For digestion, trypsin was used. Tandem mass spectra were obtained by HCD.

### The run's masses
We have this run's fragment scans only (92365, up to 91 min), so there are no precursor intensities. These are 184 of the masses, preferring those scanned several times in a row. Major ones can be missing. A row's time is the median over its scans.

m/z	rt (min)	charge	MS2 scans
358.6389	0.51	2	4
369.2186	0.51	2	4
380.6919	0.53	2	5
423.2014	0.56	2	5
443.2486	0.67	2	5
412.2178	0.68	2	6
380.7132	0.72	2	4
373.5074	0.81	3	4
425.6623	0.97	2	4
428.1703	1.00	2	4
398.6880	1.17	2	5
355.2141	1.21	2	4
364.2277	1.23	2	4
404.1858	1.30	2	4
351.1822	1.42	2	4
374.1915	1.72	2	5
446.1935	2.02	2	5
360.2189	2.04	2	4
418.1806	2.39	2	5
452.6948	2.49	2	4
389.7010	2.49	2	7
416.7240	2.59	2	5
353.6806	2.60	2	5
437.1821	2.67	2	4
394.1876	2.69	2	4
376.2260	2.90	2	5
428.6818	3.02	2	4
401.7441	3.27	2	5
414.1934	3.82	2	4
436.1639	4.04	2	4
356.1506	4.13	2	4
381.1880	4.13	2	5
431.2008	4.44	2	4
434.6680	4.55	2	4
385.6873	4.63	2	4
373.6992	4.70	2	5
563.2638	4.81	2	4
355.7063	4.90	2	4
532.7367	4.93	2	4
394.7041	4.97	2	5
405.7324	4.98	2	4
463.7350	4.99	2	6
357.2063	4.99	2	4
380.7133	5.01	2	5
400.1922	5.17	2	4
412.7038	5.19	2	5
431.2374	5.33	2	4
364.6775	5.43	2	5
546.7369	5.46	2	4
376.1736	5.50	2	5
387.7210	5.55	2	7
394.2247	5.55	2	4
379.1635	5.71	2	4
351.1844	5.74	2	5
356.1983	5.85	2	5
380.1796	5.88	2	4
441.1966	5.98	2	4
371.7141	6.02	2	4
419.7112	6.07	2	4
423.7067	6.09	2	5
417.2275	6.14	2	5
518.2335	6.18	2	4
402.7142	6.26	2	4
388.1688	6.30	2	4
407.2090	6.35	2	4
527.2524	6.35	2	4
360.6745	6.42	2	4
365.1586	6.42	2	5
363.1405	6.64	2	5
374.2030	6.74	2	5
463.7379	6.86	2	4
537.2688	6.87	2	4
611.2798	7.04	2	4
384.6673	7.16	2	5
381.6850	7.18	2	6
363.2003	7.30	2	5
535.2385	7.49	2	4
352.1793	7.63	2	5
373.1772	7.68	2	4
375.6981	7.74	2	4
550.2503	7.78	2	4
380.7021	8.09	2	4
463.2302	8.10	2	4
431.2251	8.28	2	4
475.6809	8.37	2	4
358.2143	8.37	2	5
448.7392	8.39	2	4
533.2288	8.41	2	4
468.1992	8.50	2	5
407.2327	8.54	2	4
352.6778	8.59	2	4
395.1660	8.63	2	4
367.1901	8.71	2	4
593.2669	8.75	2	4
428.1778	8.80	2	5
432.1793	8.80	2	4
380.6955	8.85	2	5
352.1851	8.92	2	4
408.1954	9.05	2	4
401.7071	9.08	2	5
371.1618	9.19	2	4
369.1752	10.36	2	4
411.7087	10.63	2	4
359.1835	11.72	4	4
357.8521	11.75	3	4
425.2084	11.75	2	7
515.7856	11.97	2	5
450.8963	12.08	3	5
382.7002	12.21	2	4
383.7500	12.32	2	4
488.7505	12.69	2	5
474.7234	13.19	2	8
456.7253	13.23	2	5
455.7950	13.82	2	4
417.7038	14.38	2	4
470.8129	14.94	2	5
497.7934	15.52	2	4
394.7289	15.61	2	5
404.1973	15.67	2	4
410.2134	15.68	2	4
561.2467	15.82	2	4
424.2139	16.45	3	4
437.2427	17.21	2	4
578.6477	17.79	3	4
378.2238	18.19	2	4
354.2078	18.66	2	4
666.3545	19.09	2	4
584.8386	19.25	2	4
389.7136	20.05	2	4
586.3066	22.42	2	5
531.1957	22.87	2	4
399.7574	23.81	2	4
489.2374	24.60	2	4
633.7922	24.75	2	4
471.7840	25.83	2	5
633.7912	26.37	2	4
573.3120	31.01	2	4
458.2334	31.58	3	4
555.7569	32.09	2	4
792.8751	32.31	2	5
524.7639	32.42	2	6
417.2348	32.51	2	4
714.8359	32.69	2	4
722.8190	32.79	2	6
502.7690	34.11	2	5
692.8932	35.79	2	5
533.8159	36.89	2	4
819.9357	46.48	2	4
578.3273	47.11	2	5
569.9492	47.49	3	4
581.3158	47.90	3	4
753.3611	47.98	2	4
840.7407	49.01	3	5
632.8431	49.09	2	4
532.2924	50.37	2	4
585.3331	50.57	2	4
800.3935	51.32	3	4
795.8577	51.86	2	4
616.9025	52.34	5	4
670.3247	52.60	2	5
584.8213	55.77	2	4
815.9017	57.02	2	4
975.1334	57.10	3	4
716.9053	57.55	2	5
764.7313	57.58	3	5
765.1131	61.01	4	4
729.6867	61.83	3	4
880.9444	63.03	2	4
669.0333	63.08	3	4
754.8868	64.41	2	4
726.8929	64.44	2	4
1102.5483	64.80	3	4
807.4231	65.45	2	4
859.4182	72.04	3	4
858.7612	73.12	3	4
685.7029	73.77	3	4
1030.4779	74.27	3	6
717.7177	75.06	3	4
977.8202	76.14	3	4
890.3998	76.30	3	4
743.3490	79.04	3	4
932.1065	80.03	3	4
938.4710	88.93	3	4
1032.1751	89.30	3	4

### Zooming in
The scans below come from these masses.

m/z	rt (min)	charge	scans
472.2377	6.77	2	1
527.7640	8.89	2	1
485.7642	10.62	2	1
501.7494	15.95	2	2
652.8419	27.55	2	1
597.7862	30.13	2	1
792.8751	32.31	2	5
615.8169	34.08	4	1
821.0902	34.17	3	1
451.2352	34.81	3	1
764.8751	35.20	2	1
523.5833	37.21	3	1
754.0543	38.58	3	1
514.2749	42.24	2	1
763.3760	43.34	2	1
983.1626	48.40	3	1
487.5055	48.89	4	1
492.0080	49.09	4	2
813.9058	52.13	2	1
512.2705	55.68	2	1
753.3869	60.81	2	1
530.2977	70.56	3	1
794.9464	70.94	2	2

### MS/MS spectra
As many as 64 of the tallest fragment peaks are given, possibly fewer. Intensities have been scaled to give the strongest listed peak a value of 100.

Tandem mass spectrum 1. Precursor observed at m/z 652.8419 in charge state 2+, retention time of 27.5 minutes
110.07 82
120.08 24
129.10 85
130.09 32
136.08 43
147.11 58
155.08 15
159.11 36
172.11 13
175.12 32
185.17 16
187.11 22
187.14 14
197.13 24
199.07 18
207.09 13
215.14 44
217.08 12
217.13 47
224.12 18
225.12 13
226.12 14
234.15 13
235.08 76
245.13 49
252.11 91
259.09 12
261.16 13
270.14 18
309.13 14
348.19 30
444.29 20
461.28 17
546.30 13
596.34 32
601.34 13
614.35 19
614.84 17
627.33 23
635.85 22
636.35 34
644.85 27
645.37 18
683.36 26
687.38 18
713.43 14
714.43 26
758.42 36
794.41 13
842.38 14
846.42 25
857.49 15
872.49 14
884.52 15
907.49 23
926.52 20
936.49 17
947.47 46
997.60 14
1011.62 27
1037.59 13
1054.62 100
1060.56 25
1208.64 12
Fragment ions: 110.07 = immonium H; 120.08 = immonium F; 136.08 = immonium Y; 175.12 = y1; 217.13 = a2; 245.13 = b2; 546.30 = y5; 683.36 = y6; 846.42 = y7; 947.47 = y8; 1060.56 = y9
Plausible peptides:
1. PFITYHNSLGR (99%)

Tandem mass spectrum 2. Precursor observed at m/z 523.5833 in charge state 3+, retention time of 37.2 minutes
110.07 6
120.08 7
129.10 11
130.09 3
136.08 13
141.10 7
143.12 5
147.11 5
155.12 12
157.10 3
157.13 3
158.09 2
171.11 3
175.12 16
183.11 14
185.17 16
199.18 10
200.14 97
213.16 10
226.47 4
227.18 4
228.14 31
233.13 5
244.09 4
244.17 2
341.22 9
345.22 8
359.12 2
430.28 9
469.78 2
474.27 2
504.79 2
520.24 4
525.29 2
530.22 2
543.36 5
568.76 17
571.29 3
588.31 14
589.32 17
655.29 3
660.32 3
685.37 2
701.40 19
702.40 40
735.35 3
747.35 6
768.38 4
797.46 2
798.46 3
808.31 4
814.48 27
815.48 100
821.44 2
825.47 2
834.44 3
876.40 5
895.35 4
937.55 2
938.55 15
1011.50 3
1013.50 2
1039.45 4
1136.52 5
Fragment ions: 136.08 = immonium Y; 158.09 = y1-17; 175.12 = y1; 430.28 = y4; 530.22 = b4; 543.36 = y5; 808.31 = b6; 895.35 = b7
Plausible peptides:
1. RDEEYDSMIGVVR (80%)
2. other (20%)

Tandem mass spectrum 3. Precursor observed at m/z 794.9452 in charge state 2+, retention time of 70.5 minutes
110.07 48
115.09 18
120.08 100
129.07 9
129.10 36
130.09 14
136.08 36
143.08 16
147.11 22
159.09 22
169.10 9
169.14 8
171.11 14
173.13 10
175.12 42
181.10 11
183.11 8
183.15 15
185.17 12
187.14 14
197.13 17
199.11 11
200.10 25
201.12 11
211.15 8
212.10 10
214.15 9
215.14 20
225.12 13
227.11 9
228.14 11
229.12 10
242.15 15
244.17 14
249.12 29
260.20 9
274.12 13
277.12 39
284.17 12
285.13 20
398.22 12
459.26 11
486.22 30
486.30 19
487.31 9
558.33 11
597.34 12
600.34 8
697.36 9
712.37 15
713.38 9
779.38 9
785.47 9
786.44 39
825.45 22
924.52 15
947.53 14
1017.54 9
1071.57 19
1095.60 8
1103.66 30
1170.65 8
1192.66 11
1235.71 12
Fragment ions: 120.08 = immonium F; 175.12 = y1; 786.44 = precursor-17(2+); 1017.54 = b9; 1103.66 = y10
Plausible peptides:
1. RDVDSLLAFVNALR (60%)
2. other (40%)

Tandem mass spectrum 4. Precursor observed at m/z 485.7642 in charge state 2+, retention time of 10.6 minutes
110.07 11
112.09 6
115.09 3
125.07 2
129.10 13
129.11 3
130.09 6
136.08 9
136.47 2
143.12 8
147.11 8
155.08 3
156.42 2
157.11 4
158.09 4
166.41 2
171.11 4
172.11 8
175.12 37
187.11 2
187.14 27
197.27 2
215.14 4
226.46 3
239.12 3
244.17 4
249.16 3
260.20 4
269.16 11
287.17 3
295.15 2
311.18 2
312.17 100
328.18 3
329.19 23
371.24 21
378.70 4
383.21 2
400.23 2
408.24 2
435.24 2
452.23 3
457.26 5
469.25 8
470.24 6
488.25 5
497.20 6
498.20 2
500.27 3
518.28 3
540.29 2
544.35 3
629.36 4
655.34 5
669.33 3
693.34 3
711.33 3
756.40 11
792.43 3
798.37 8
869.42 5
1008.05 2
Fragment ions: 110.07 = immonium H; 129.10 = y1-18; 130.09 = y1-17; 147.11 = y1; 187.14 = a2; 215.14 = b2; 260.20 = y2; 328.18 = y5(2+); 378.70 = y6(2+); 435.24 = y7(2+); 497.20 = internal THEE; 500.27 = y4-18; 518.28 = y4; 655.34 = y5; 711.33 = b6; 756.40 = y6
Plausible peptides:
1. TLTHEEIK (99%)

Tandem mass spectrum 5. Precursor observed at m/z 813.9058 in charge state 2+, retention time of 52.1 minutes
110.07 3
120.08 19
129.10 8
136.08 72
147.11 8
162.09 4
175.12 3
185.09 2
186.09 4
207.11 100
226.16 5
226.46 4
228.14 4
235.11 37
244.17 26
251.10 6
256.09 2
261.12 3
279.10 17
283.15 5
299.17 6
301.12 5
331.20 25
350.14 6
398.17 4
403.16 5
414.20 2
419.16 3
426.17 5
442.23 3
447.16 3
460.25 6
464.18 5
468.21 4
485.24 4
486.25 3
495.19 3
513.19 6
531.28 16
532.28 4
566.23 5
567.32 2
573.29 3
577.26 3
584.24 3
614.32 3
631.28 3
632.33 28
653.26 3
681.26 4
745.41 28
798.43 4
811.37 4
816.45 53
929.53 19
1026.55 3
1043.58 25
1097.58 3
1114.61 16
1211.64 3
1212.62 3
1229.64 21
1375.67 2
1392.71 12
Fragment ions: 120.08 = immonium F; 129.10 = y1-18; 136.08 = immonium Y; 147.11 = y1; 185.09 = internal SP; 186.09 = internal AN; 207.11 = a2; 226.16 = y2-18; 228.14 = internal NL; 235.11 = b2; 244.17 = y2; 251.10 = internal YD-28; 279.10 = internal YD; 299.17 = internal ANL; 301.12 = internal DAN; 331.20 = y3; 350.14 = internal YDA; 398.17 = b3; 426.17 = internal FYD; 442.23 = y4-18; 460.25 = y4; 464.18 = internal YDAN; 495.19 = b4-18; 531.28 = y5; 566.23 = b5-18; 584.24 = b5; 614.32 = y6-18; 632.33 = y6; 681.26 = b6-17; 745.41 = y7; 798.43 = y8-18; 811.37 = b7; 816.45 = y8; 929.53 = y9; 1026.55 = y10-17; 1043.58 = y10; 1097.58 = y11-17; 1114.61 = y11; 1211.64 = y12-18; 1212.62 = y12-17; 1229.64 = y12; 1375.67 = y13-17; 1392.71 = y13
Plausible peptides:
1. SFYDANLALTAESPK (99%)

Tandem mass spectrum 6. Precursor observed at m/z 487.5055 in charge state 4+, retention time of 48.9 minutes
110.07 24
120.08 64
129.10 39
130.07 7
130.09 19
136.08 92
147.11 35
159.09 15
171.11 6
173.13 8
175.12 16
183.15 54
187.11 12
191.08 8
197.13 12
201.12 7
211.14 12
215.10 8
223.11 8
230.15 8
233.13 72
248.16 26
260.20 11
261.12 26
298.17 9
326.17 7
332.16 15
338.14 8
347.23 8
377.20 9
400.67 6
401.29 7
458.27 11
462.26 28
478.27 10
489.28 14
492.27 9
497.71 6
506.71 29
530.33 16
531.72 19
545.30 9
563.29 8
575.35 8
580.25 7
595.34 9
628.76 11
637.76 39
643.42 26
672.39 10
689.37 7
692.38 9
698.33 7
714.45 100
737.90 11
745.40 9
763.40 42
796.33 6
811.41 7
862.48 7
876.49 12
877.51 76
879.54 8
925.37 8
Fragment ions: -
Plausible peptides: unidentified

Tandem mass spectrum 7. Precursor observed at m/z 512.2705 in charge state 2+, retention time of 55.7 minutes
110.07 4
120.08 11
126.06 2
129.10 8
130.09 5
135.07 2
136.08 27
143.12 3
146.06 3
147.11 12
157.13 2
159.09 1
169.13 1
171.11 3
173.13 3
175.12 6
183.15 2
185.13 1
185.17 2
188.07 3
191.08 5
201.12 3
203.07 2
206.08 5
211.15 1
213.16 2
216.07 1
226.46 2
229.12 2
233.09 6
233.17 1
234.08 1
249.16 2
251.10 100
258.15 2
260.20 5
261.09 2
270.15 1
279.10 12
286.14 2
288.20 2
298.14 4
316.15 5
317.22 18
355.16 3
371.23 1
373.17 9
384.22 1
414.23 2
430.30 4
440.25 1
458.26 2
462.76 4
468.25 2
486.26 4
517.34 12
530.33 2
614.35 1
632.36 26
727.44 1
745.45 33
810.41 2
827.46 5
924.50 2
Fragment ions: 129.10 = y1-18; 130.09 = y1-17; 136.08 = immonium Y; 143.12 = internal IG-28; 147.11 = y1; 171.11 = internal IG; 173.13 = internal SI-28; 201.12 = internal SI; 203.07 = internal DS; 229.12 = internal LD; 251.10 = a2; 258.15 = internal SIG; 260.20 = y2; 261.09 = b2-18; 279.10 = b2; 298.14 = internal LDS-18; 316.15 = internal LDS; 317.22 = y3; 371.23 = internal SIGL; 373.17 = internal DSIG; 430.30 = y4; 517.34 = y5; 614.35 = y6-18; 632.36 = y6; 727.44 = y7-18; 745.45 = y7
Plausible peptides:
1. DYLDSIGLK (99%)

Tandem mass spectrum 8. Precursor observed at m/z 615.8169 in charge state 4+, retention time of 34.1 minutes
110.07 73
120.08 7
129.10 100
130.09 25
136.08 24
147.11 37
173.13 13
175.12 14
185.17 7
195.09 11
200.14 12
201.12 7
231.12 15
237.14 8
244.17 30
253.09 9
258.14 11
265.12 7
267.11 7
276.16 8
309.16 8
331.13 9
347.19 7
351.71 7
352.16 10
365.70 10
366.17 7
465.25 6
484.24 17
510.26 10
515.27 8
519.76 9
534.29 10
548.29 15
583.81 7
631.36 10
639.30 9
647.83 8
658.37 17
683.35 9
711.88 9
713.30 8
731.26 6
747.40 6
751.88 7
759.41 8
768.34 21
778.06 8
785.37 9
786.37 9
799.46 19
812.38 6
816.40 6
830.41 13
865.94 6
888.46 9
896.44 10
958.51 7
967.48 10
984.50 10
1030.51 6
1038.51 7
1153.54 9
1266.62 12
Fragment ions: 110.07 = immonium H; 129.10 = y1-18; 130.09 = y1-17; 136.08 = immonium Y; 147.11 = y1; 200.14 = internal AK; 237.14 = internal VH; 253.09 = internal HD; 258.14 = y2-18; 267.11 = internal EH; 276.16 = y2; 309.16 = b5(2+); 347.19 = y3; 352.16 = internal HDV; 365.70 = b6(2+); 465.25 = internal DVHL; 484.24 = y8(2+); 510.26 = y4; 519.76 = y9(2+); 548.29 = b9(2+); 639.30 = y5; 683.35 = y12(2+); 711.88 = b12(2+); 747.40 = b13(2+); 751.88 = y13(2+); 768.34 = y6; 778.06 = y20(3+); 816.40 = y14(2+); 865.94 = y15(2+); 896.44 = y7; 958.51 = b8; 967.48 = y8; 1038.51 = y9; 1153.54 = y10; 1266.62 = y11
Plausible peptides:
1. KHDVHLVEHVLDAAKEEYAEK (99%)

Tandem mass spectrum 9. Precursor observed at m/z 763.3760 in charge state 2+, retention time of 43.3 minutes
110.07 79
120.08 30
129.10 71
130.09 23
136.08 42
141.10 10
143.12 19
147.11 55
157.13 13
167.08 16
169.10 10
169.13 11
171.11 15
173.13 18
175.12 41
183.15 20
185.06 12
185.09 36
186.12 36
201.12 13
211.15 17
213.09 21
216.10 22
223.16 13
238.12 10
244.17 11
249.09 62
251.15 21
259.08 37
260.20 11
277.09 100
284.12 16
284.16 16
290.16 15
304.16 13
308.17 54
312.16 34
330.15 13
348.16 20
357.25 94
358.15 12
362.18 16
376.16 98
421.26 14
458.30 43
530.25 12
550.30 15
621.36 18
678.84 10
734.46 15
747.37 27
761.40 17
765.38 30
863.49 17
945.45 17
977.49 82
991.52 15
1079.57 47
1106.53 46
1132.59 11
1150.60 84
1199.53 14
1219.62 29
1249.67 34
Fragment ions: 129.10 = y1-18; 130.09 = y1-17; 136.08 = immonium Y; 143.12 = internal VA-28; 147.11 = y1; 171.11 = internal VA; 183.15 = internal PI-28; 211.15 = internal PI; 213.09 = b2-64; 249.09 = a2; 259.08 = b2-18; 260.20 = y2; 277.09 = b2; 312.16 = b3-64; 348.16 = a3; 357.25 = y3; 376.16 = b3; 458.30 = y4; 621.36 = y5; 863.49 = y7; 1079.57 = y9; 1132.59 = y10-18; 1150.60 = y10; 1249.67 = y11
Plausible peptides:
1. M(ox)EVATDELYTPIK (99%)

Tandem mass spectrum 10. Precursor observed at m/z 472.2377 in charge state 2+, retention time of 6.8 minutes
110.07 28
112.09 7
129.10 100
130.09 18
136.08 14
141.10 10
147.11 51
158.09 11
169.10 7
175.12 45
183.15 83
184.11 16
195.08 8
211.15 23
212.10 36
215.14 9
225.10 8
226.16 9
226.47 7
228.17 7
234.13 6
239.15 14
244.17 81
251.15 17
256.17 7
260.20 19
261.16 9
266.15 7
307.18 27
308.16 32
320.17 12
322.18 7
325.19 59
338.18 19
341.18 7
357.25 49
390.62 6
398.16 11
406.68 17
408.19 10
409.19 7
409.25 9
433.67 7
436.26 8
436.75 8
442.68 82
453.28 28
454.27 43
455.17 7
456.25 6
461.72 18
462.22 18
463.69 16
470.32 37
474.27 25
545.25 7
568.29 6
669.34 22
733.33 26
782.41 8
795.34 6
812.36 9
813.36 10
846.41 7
Fragment ions: 110.07 = immonium H; 129.10 = y1-18; 130.09 = y1-17; 147.11 = y1; 183.15 = a2; 211.15 = b2; 261.16 = y2; 408.19 = y3; 545.25 = y4; 568.29 = y5-64; 669.34 = y6-64; 733.33 = y6; 846.41 = y7
Plausible peptides:
1. PITSHM(ox)NK (90%)

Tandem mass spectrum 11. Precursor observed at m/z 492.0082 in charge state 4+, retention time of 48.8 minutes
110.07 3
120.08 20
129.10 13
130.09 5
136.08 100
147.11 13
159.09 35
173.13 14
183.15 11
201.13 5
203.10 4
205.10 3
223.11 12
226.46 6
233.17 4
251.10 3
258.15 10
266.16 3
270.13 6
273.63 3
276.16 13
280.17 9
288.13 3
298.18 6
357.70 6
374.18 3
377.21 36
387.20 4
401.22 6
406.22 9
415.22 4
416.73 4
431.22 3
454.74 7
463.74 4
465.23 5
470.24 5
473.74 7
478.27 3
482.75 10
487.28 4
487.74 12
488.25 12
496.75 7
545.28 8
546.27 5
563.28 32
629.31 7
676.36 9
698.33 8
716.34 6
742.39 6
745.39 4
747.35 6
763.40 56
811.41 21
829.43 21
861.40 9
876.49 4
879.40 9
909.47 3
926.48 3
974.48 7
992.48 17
Fragment ions: 110.07 = immonium H; 120.08 = immonium F; 129.10 = y1-18; 130.09 = y1-17; 136.08 = immonium Y; 147.11 = y1; 159.09 = immonium W; 173.13 = internal IS-28; 201.13 = internal IS; 223.11 = internal SY-28; 251.10 = internal SY; 258.15 = y2-18; 266.16 = b2; 270.13 = internal WT-18; 273.63 = y4-17(2+); 276.16 = y2; 280.17 = internal PIS-18; 288.13 = internal WT; 298.18 = internal PIS; 377.21 = y3; 387.20 = internal SLW; 401.22 = internal LWT; 406.22 = b7-18(2+); 415.22 = b7(2+); 478.27 = y8-18(2+); 487.28 = y8(2+); 487.74 = b8-18(2+); 488.25 = b8-18(2+) M+1; 496.75 = b8(2+); 545.28 = b9(2+); 546.27 = y4-17; 563.28 = y4; 629.31 = b5; 676.36 = y5; 742.39 = b6; 745.39 = y6-18; 763.40 = y6; 811.41 = b7-18; 829.43 = b7; 876.49 = y7; 974.48 = b8-18; 992.48 = b8
Plausible peptides:
1. KHSEFISYPISLWTEK (99%)

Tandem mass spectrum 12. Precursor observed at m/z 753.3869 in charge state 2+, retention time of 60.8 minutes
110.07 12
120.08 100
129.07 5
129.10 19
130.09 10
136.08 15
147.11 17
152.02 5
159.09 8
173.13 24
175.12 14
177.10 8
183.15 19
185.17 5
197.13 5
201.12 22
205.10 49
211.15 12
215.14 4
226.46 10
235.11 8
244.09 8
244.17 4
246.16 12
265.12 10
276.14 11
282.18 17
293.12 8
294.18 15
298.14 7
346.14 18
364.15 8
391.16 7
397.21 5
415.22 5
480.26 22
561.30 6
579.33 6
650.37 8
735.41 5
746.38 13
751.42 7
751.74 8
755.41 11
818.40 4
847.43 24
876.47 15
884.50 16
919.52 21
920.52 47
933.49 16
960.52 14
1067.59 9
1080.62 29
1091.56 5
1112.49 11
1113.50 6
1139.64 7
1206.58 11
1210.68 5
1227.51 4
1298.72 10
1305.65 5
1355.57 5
Fragment ions: 173.13 = a2; 175.12 = y1; 201.12 = b2; 246.16 = y2; 282.18 = b3-18; 346.14 = internal VDM; 397.21 = b4-18; 415.22 = b4; 561.30 = y5; 746.38 = y7; 847.43 = y8; 960.52 = y9; 1091.56 = y10; 1206.58 = y11; 1305.65 = y12
Plausible peptides:
1. TVVDMITGQLSDAR (99%)

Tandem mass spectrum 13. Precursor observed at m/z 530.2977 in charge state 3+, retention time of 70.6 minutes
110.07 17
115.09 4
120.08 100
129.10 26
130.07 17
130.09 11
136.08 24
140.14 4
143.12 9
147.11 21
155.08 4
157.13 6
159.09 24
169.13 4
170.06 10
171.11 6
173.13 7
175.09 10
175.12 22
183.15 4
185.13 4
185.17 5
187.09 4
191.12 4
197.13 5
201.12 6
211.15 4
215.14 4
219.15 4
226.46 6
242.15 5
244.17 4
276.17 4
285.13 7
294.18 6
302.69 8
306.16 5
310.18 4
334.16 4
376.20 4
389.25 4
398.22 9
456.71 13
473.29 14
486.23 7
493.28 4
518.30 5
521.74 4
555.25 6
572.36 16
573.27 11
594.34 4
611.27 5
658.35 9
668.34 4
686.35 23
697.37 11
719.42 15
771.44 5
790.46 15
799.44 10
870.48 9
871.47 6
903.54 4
Fragment ions: 120.08 = immonium F; 157.13 = internal LA-28; 173.13 = internal SL-28; 175.12 = y1; 185.13 = internal LA; 201.12 = internal SL; 473.29 = y4; 486.23 = b4; 555.25 = b5-18; 572.36 = y5; 573.27 = b5; 668.34 = b6-18; 686.35 = b6; 719.42 = y6; 771.44 = a7; 790.46 = y7; 799.44 = b7; 870.48 = b8; 903.54 = y8
Plausible peptides:
1. RDVDSLLAFVNALR (99%)

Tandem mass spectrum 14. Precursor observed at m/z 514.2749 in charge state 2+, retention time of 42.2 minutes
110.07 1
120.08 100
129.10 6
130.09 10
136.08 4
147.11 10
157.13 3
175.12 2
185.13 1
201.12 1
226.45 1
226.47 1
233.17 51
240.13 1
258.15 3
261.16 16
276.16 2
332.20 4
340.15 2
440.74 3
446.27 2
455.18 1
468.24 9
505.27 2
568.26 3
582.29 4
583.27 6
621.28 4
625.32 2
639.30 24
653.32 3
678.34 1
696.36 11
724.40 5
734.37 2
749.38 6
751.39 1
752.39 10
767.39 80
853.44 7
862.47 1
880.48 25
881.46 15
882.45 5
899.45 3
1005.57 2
Fragment ions: 120.08 = immonium F; 129.10 = y1-18; 130.09 = y1-17; 147.11 = y1; 157.13 = internal LA-28; 185.13 = internal LA; 233.17 = a2; 258.15 = y2-18; 261.16 = b2; 276.16 = y2; 332.20 = b3; 440.74 = y8(2+); 446.27 = y4; 505.27 = precursor-18(2+); 582.29 = b5; 583.27 = y5; 653.32 = b6; 678.34 = y6-18; 696.36 = y6; 724.40 = a7; 749.38 = y7-18; 752.39 = b7; 767.39 = y7; 862.47 = y8-18; 880.48 = y8
Plausible peptides:
1. FLAIDAVEK and a sodium ion in place of a proton (+21.982 Da), position not fixed by the fragments (90%)

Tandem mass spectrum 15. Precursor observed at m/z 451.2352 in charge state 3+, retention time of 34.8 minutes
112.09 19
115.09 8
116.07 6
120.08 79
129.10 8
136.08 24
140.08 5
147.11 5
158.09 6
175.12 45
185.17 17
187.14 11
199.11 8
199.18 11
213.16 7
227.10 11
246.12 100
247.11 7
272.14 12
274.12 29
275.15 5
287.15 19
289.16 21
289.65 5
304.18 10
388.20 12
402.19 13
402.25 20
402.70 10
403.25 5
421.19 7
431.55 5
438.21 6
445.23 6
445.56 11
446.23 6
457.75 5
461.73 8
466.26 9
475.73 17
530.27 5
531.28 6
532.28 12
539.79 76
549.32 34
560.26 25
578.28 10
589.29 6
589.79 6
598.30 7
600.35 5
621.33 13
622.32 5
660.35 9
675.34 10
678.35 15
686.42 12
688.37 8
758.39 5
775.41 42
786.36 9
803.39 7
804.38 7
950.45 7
Fragment ions: -
Plausible peptides: no peptide assigned

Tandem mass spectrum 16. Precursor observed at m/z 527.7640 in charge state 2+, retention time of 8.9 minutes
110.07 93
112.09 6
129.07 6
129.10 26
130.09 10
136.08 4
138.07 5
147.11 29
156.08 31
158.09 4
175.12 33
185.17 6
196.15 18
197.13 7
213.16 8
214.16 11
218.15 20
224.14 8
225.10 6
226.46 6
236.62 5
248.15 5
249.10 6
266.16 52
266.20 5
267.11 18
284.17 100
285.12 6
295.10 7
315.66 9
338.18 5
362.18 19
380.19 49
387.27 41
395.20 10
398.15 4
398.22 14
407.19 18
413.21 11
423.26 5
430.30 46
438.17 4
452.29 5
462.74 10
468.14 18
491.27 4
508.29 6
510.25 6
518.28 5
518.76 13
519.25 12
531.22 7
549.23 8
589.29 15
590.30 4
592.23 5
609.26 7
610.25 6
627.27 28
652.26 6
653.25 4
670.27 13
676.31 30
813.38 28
Fragment ions: 110.07 = immonium H; 112.09 = immonium R-17; 136.08 = immonium Y; 158.09 = y1-17; 175.12 = y1; 214.16 = a2; 224.14 = b2-18; 338.18 = y2; 362.18 = b3-17; 407.19 = y6(2+); 518.76 = precursor-18(2+); 519.25 = precursor-17(2+); 589.29 = y4; 676.31 = y5; 813.38 = y6
Plausible peptides:
1. QIHSHNYR (98%)

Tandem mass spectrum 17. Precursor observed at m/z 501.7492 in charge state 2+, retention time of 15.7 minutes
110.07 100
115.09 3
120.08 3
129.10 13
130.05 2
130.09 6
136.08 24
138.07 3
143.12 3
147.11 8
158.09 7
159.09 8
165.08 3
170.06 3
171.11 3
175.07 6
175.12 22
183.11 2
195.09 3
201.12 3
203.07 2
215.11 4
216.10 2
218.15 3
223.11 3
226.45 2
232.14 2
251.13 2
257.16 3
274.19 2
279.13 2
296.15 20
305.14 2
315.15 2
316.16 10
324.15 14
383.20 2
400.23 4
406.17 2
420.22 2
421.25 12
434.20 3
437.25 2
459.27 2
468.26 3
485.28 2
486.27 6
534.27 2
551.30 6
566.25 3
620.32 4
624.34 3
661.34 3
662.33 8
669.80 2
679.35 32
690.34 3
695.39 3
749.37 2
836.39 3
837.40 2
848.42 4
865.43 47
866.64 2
Fragment ions: 110.07 = immonium H; 136.08 = immonium Y; 158.09 = y1-17; 159.09 = immonium W; 175.12 = y1; 257.16 = y2-17; 274.19 = y2; 296.15 = a2; 315.15 = internal WQ; 324.15 = b2; 406.17 = internal QNY; 420.22 = y3-17; 434.20 = b3-18; 437.25 = y3; 534.27 = y4-17; 551.30 = y4; 566.25 = b4; 662.33 = y5-17; 679.35 = y5; 848.42 = y6-17; 865.43 = y6
Plausible peptides:
1. HWQNYVR (99%)

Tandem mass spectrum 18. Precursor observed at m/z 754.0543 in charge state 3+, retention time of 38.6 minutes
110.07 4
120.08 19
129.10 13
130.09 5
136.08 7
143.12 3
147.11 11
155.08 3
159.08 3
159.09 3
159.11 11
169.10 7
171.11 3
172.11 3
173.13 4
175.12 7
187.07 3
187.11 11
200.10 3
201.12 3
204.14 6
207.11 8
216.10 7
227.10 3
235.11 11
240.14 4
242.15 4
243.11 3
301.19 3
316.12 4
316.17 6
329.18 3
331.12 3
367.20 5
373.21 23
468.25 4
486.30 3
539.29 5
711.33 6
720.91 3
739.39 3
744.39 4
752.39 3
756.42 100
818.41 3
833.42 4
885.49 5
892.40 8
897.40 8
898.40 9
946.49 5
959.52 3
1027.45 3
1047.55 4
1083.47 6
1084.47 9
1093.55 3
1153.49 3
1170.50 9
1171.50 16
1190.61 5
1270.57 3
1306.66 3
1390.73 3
Fragment ions: 129.10 = y1-18; 130.09 = y1-17; 147.11 = y1; 159.09 = immonium W; 159.11 = a2; 169.10 = b2-18; 187.11 = b2; 240.14 = b3-18; 373.21 = y3; 486.30 = y4; 885.49 = y7-18; 1190.61 = y10; 1390.73 = y12
Plausible peptides:
1. VSAGLAENQSLSEAW(ox)SKIPEK (40%)
2. other (60%)

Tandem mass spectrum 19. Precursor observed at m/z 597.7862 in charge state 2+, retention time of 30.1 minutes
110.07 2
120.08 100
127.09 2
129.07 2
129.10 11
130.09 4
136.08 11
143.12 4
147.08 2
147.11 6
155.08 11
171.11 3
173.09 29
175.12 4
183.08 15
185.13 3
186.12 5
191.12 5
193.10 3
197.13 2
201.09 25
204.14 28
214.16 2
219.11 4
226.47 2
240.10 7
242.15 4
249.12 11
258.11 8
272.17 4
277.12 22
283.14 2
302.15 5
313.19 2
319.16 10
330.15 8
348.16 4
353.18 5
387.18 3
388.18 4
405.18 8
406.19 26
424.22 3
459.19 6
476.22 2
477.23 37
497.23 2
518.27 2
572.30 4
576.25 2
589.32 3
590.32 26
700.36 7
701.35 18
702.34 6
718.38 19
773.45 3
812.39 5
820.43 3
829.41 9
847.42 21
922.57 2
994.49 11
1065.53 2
Fragment ions: 120.08 = immonium F; 129.10 = y1-18; 130.09 = y1-17; 147.11 = y1; 173.09 = a2; 183.08 = b2-18; 185.13 = internal LA; 186.12 = y2-18; 191.12 = internal AF-28; 201.09 = b2; 204.14 = y2; 214.16 = internal QL-28; 219.11 = internal AF; 240.10 = internal EQ-18; 242.15 = internal QL; 249.12 = internal FE-28; 258.11 = internal EQ; 277.12 = internal FE; 313.19 = internal QLA; 319.16 = y3; 330.15 = b3-18; 348.16 = b3; 388.18 = y4-18; 405.18 = internal FEQ; 406.19 = y4; 459.19 = b4-18; 476.22 = internal AFEQ; 477.23 = y5; 572.30 = y6-18; 590.32 = y6; 700.36 = y7-18; 701.35 = y7-17; 718.38 = y7; 829.41 = y8-18; 847.42 = y8; 994.49 = y9; 1065.53 = y10
Plausible peptides:
1. EAFEQLASDGK (75%)
2. other (25%)

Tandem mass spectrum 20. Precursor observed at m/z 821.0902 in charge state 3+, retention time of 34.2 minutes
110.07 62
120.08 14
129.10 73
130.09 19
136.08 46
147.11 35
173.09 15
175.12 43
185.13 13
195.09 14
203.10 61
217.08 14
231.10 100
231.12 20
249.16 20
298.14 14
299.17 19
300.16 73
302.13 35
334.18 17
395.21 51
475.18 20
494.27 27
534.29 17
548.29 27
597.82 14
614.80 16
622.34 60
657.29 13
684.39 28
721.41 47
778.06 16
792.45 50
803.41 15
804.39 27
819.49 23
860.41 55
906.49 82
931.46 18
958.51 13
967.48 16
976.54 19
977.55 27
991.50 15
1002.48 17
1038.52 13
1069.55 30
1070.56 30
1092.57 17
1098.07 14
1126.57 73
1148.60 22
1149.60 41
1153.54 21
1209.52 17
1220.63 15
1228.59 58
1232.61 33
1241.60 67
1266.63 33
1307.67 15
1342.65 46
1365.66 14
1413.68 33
Fragment ions: 110.07 = immonium H; 129.10 = y1-18; 130.09 = y1-17; 136.08 = immonium Y; 147.11 = y1; 300.16 = b5-18(2+); 548.29 = b9(2+); 597.82 = b10(2+); 778.06 = y20(3+); 958.51 = b8; 967.48 = y8; 1038.52 = y9; 1098.07 = y19(2+); 1153.54 = y10; 1266.63 = y11
Plausible peptides:
1. KHDVHLVEHVLDAAKEEYAEK picked at isotope +1 (90%)

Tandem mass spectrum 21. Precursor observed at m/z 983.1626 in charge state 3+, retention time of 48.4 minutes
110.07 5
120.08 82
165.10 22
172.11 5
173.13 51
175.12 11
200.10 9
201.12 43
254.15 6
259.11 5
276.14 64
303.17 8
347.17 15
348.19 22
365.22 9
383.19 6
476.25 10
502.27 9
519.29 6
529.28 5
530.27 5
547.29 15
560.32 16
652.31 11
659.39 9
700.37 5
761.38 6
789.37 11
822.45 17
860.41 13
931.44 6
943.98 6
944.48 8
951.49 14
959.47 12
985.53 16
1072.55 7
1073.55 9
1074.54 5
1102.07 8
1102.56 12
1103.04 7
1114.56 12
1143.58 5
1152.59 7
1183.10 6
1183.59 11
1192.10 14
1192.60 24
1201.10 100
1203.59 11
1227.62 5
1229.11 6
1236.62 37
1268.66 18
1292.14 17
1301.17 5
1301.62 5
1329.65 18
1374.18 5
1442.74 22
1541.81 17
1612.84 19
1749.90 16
Fragment ions: 110.07 = immonium H; 120.08 = immonium F; 172.11 = internal QA-28; 173.13 = a2; 175.12 = y1; 200.10 = internal QA; 201.12 = b2; 276.14 = internal FQ; 347.17 = internal FQA; 348.19 = b3; 476.25 = b4; 519.29 = a5; 529.28 = b5-18; 530.27 = b5-17; 547.29 = b5; 560.32 = y5; 659.39 = y6; 822.45 = y7; 943.98 = y16(2+); 944.48 = y16(2+) M+1; 951.49 = y8; 1073.55 = y19(2+); 1102.07 = y20(2+); 1114.56 = y9; 1143.58 = y21-18(2+); 1152.59 = y21(2+); 1183.59 = y10-18; 1192.10 = y22-18(2+); 1192.60 = y22-17(2+); 1201.10 = y22(2+); 1227.62 = y23-18(2+); 1229.11 = b23-18(2+); 1236.62 = y23(2+); 1292.14 = y24-17(2+); 1329.65 = y11; 1374.18 = y25(2+); 1442.74 = y12; 1541.81 = y13; 1612.84 = y14; 1749.90 = y15
Plausible peptides:
1. SLFQAPTGTGTHHAVLQSYEYVSQGLR (99%)

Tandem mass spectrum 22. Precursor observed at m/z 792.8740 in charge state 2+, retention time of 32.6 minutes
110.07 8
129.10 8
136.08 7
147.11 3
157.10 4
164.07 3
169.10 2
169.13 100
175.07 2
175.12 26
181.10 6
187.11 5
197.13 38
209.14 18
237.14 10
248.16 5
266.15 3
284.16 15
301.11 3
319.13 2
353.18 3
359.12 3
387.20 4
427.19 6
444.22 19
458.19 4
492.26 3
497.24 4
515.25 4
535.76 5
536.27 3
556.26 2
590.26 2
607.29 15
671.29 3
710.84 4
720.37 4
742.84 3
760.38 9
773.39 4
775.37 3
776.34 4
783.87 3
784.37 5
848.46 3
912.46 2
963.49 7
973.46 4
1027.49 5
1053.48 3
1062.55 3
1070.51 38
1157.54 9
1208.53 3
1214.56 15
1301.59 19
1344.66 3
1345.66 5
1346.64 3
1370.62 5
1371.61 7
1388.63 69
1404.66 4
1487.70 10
Fragment ions: 129.10 = a2; 136.08 = immonium Y; 157.10 = b2; 175.12 = y1; 458.19 = b5; 492.26 = y4-64; 556.26 = y4; 607.29 = y5-64; 671.29 = y5; 710.84 = y13-64(2+); 720.37 = y6-64; 742.84 = y13(2+); 760.38 = precursor-64(2+); 784.37 = y6; 848.46 = y7-64; 912.46 = y7; 963.49 = y8-64; 1027.49 = y8; 1062.55 = y9-64
Plausible peptides:
1. VGADDVDKIDM(ox)AYR picked at isotope +1 (90%)

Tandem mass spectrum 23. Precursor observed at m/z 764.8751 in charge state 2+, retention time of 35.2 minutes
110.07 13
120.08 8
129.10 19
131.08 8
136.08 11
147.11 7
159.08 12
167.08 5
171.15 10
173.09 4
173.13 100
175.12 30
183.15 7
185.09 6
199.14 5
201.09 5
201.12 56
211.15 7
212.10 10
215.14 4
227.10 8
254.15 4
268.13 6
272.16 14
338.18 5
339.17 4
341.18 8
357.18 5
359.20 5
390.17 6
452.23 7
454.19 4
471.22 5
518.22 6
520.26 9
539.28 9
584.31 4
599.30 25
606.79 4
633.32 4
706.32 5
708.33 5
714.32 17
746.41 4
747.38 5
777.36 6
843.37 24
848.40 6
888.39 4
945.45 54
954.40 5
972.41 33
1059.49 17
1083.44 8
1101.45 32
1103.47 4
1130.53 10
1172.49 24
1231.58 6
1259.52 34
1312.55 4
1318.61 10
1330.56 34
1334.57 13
Fragment ions: 175.12 = y1; 183.15 = a2; 211.15 = b2; 357.18 = internal PSTA; 471.22 = internal PSTAN; 520.26 = y4; 584.31 = b6; 706.32 = y6; 708.33 = y14(2+); 777.36 = y7; 848.40 = y8; 945.45 = y9; 1059.49 = y10; 1130.53 = y11; 1231.58 = y12; 1318.61 = y13
Plausible peptides:
1. LPSTANPAAADMVDR (99%)
Further peaks fit a co-eluting peptide: SIASAEEEDFNYR/2 at m/z 765.84, with 201.12 = b2; 272.16 = b3; 338.18 = y2; 452.23 = y3; 599.30 = y4; 714.32 = y5; 843.37 = y6; 972.41 = y7; 1101.45 = y8; 1172.49 = y9; 1259.52 = y10; 1330.56 = y11

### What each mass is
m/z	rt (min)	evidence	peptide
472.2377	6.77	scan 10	PITSHM(ox)NK
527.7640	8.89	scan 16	QIHSHNYR
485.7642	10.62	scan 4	TLTHEEIK
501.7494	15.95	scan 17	HWQNYVR
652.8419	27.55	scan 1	PFITYHNSLGR
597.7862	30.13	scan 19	EAFEQLASDGK (uncertain)
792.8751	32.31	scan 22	VGADDVDKIDM(ox)AYR picked at isotope +1
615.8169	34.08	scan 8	KHDVHLVEHVLDAAKEEYAEK
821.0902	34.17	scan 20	KHDVHLVEHVLDAAKEEYAEK picked at isotope +1
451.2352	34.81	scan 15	no label
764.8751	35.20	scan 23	LPSTANPAAADMVDR
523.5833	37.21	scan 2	RDEEYDSMIGVVR (uncertain)
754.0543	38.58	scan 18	VSAGLAENQSLSEAW(ox)SKIPEK (only a guess)
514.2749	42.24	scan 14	FLAIDAVEK with a sodium ion in place of a proton (+21.982 Da); the site is not settled
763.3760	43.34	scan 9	M(ox)EVATDELYTPIK
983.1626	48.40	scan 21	SLFQAPTGTGTHHAVLQSYEYVSQGLR
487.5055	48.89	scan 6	no label
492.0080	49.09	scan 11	KHSEFISYPISLWTEK
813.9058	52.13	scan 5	SFYDANLALTAESPK
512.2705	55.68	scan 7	DYLDSIGLK
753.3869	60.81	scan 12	TVVDMITGQLSDAR
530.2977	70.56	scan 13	RDVDSLLAFVNALR
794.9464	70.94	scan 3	RDVDSLLAFVNALR (uncertain)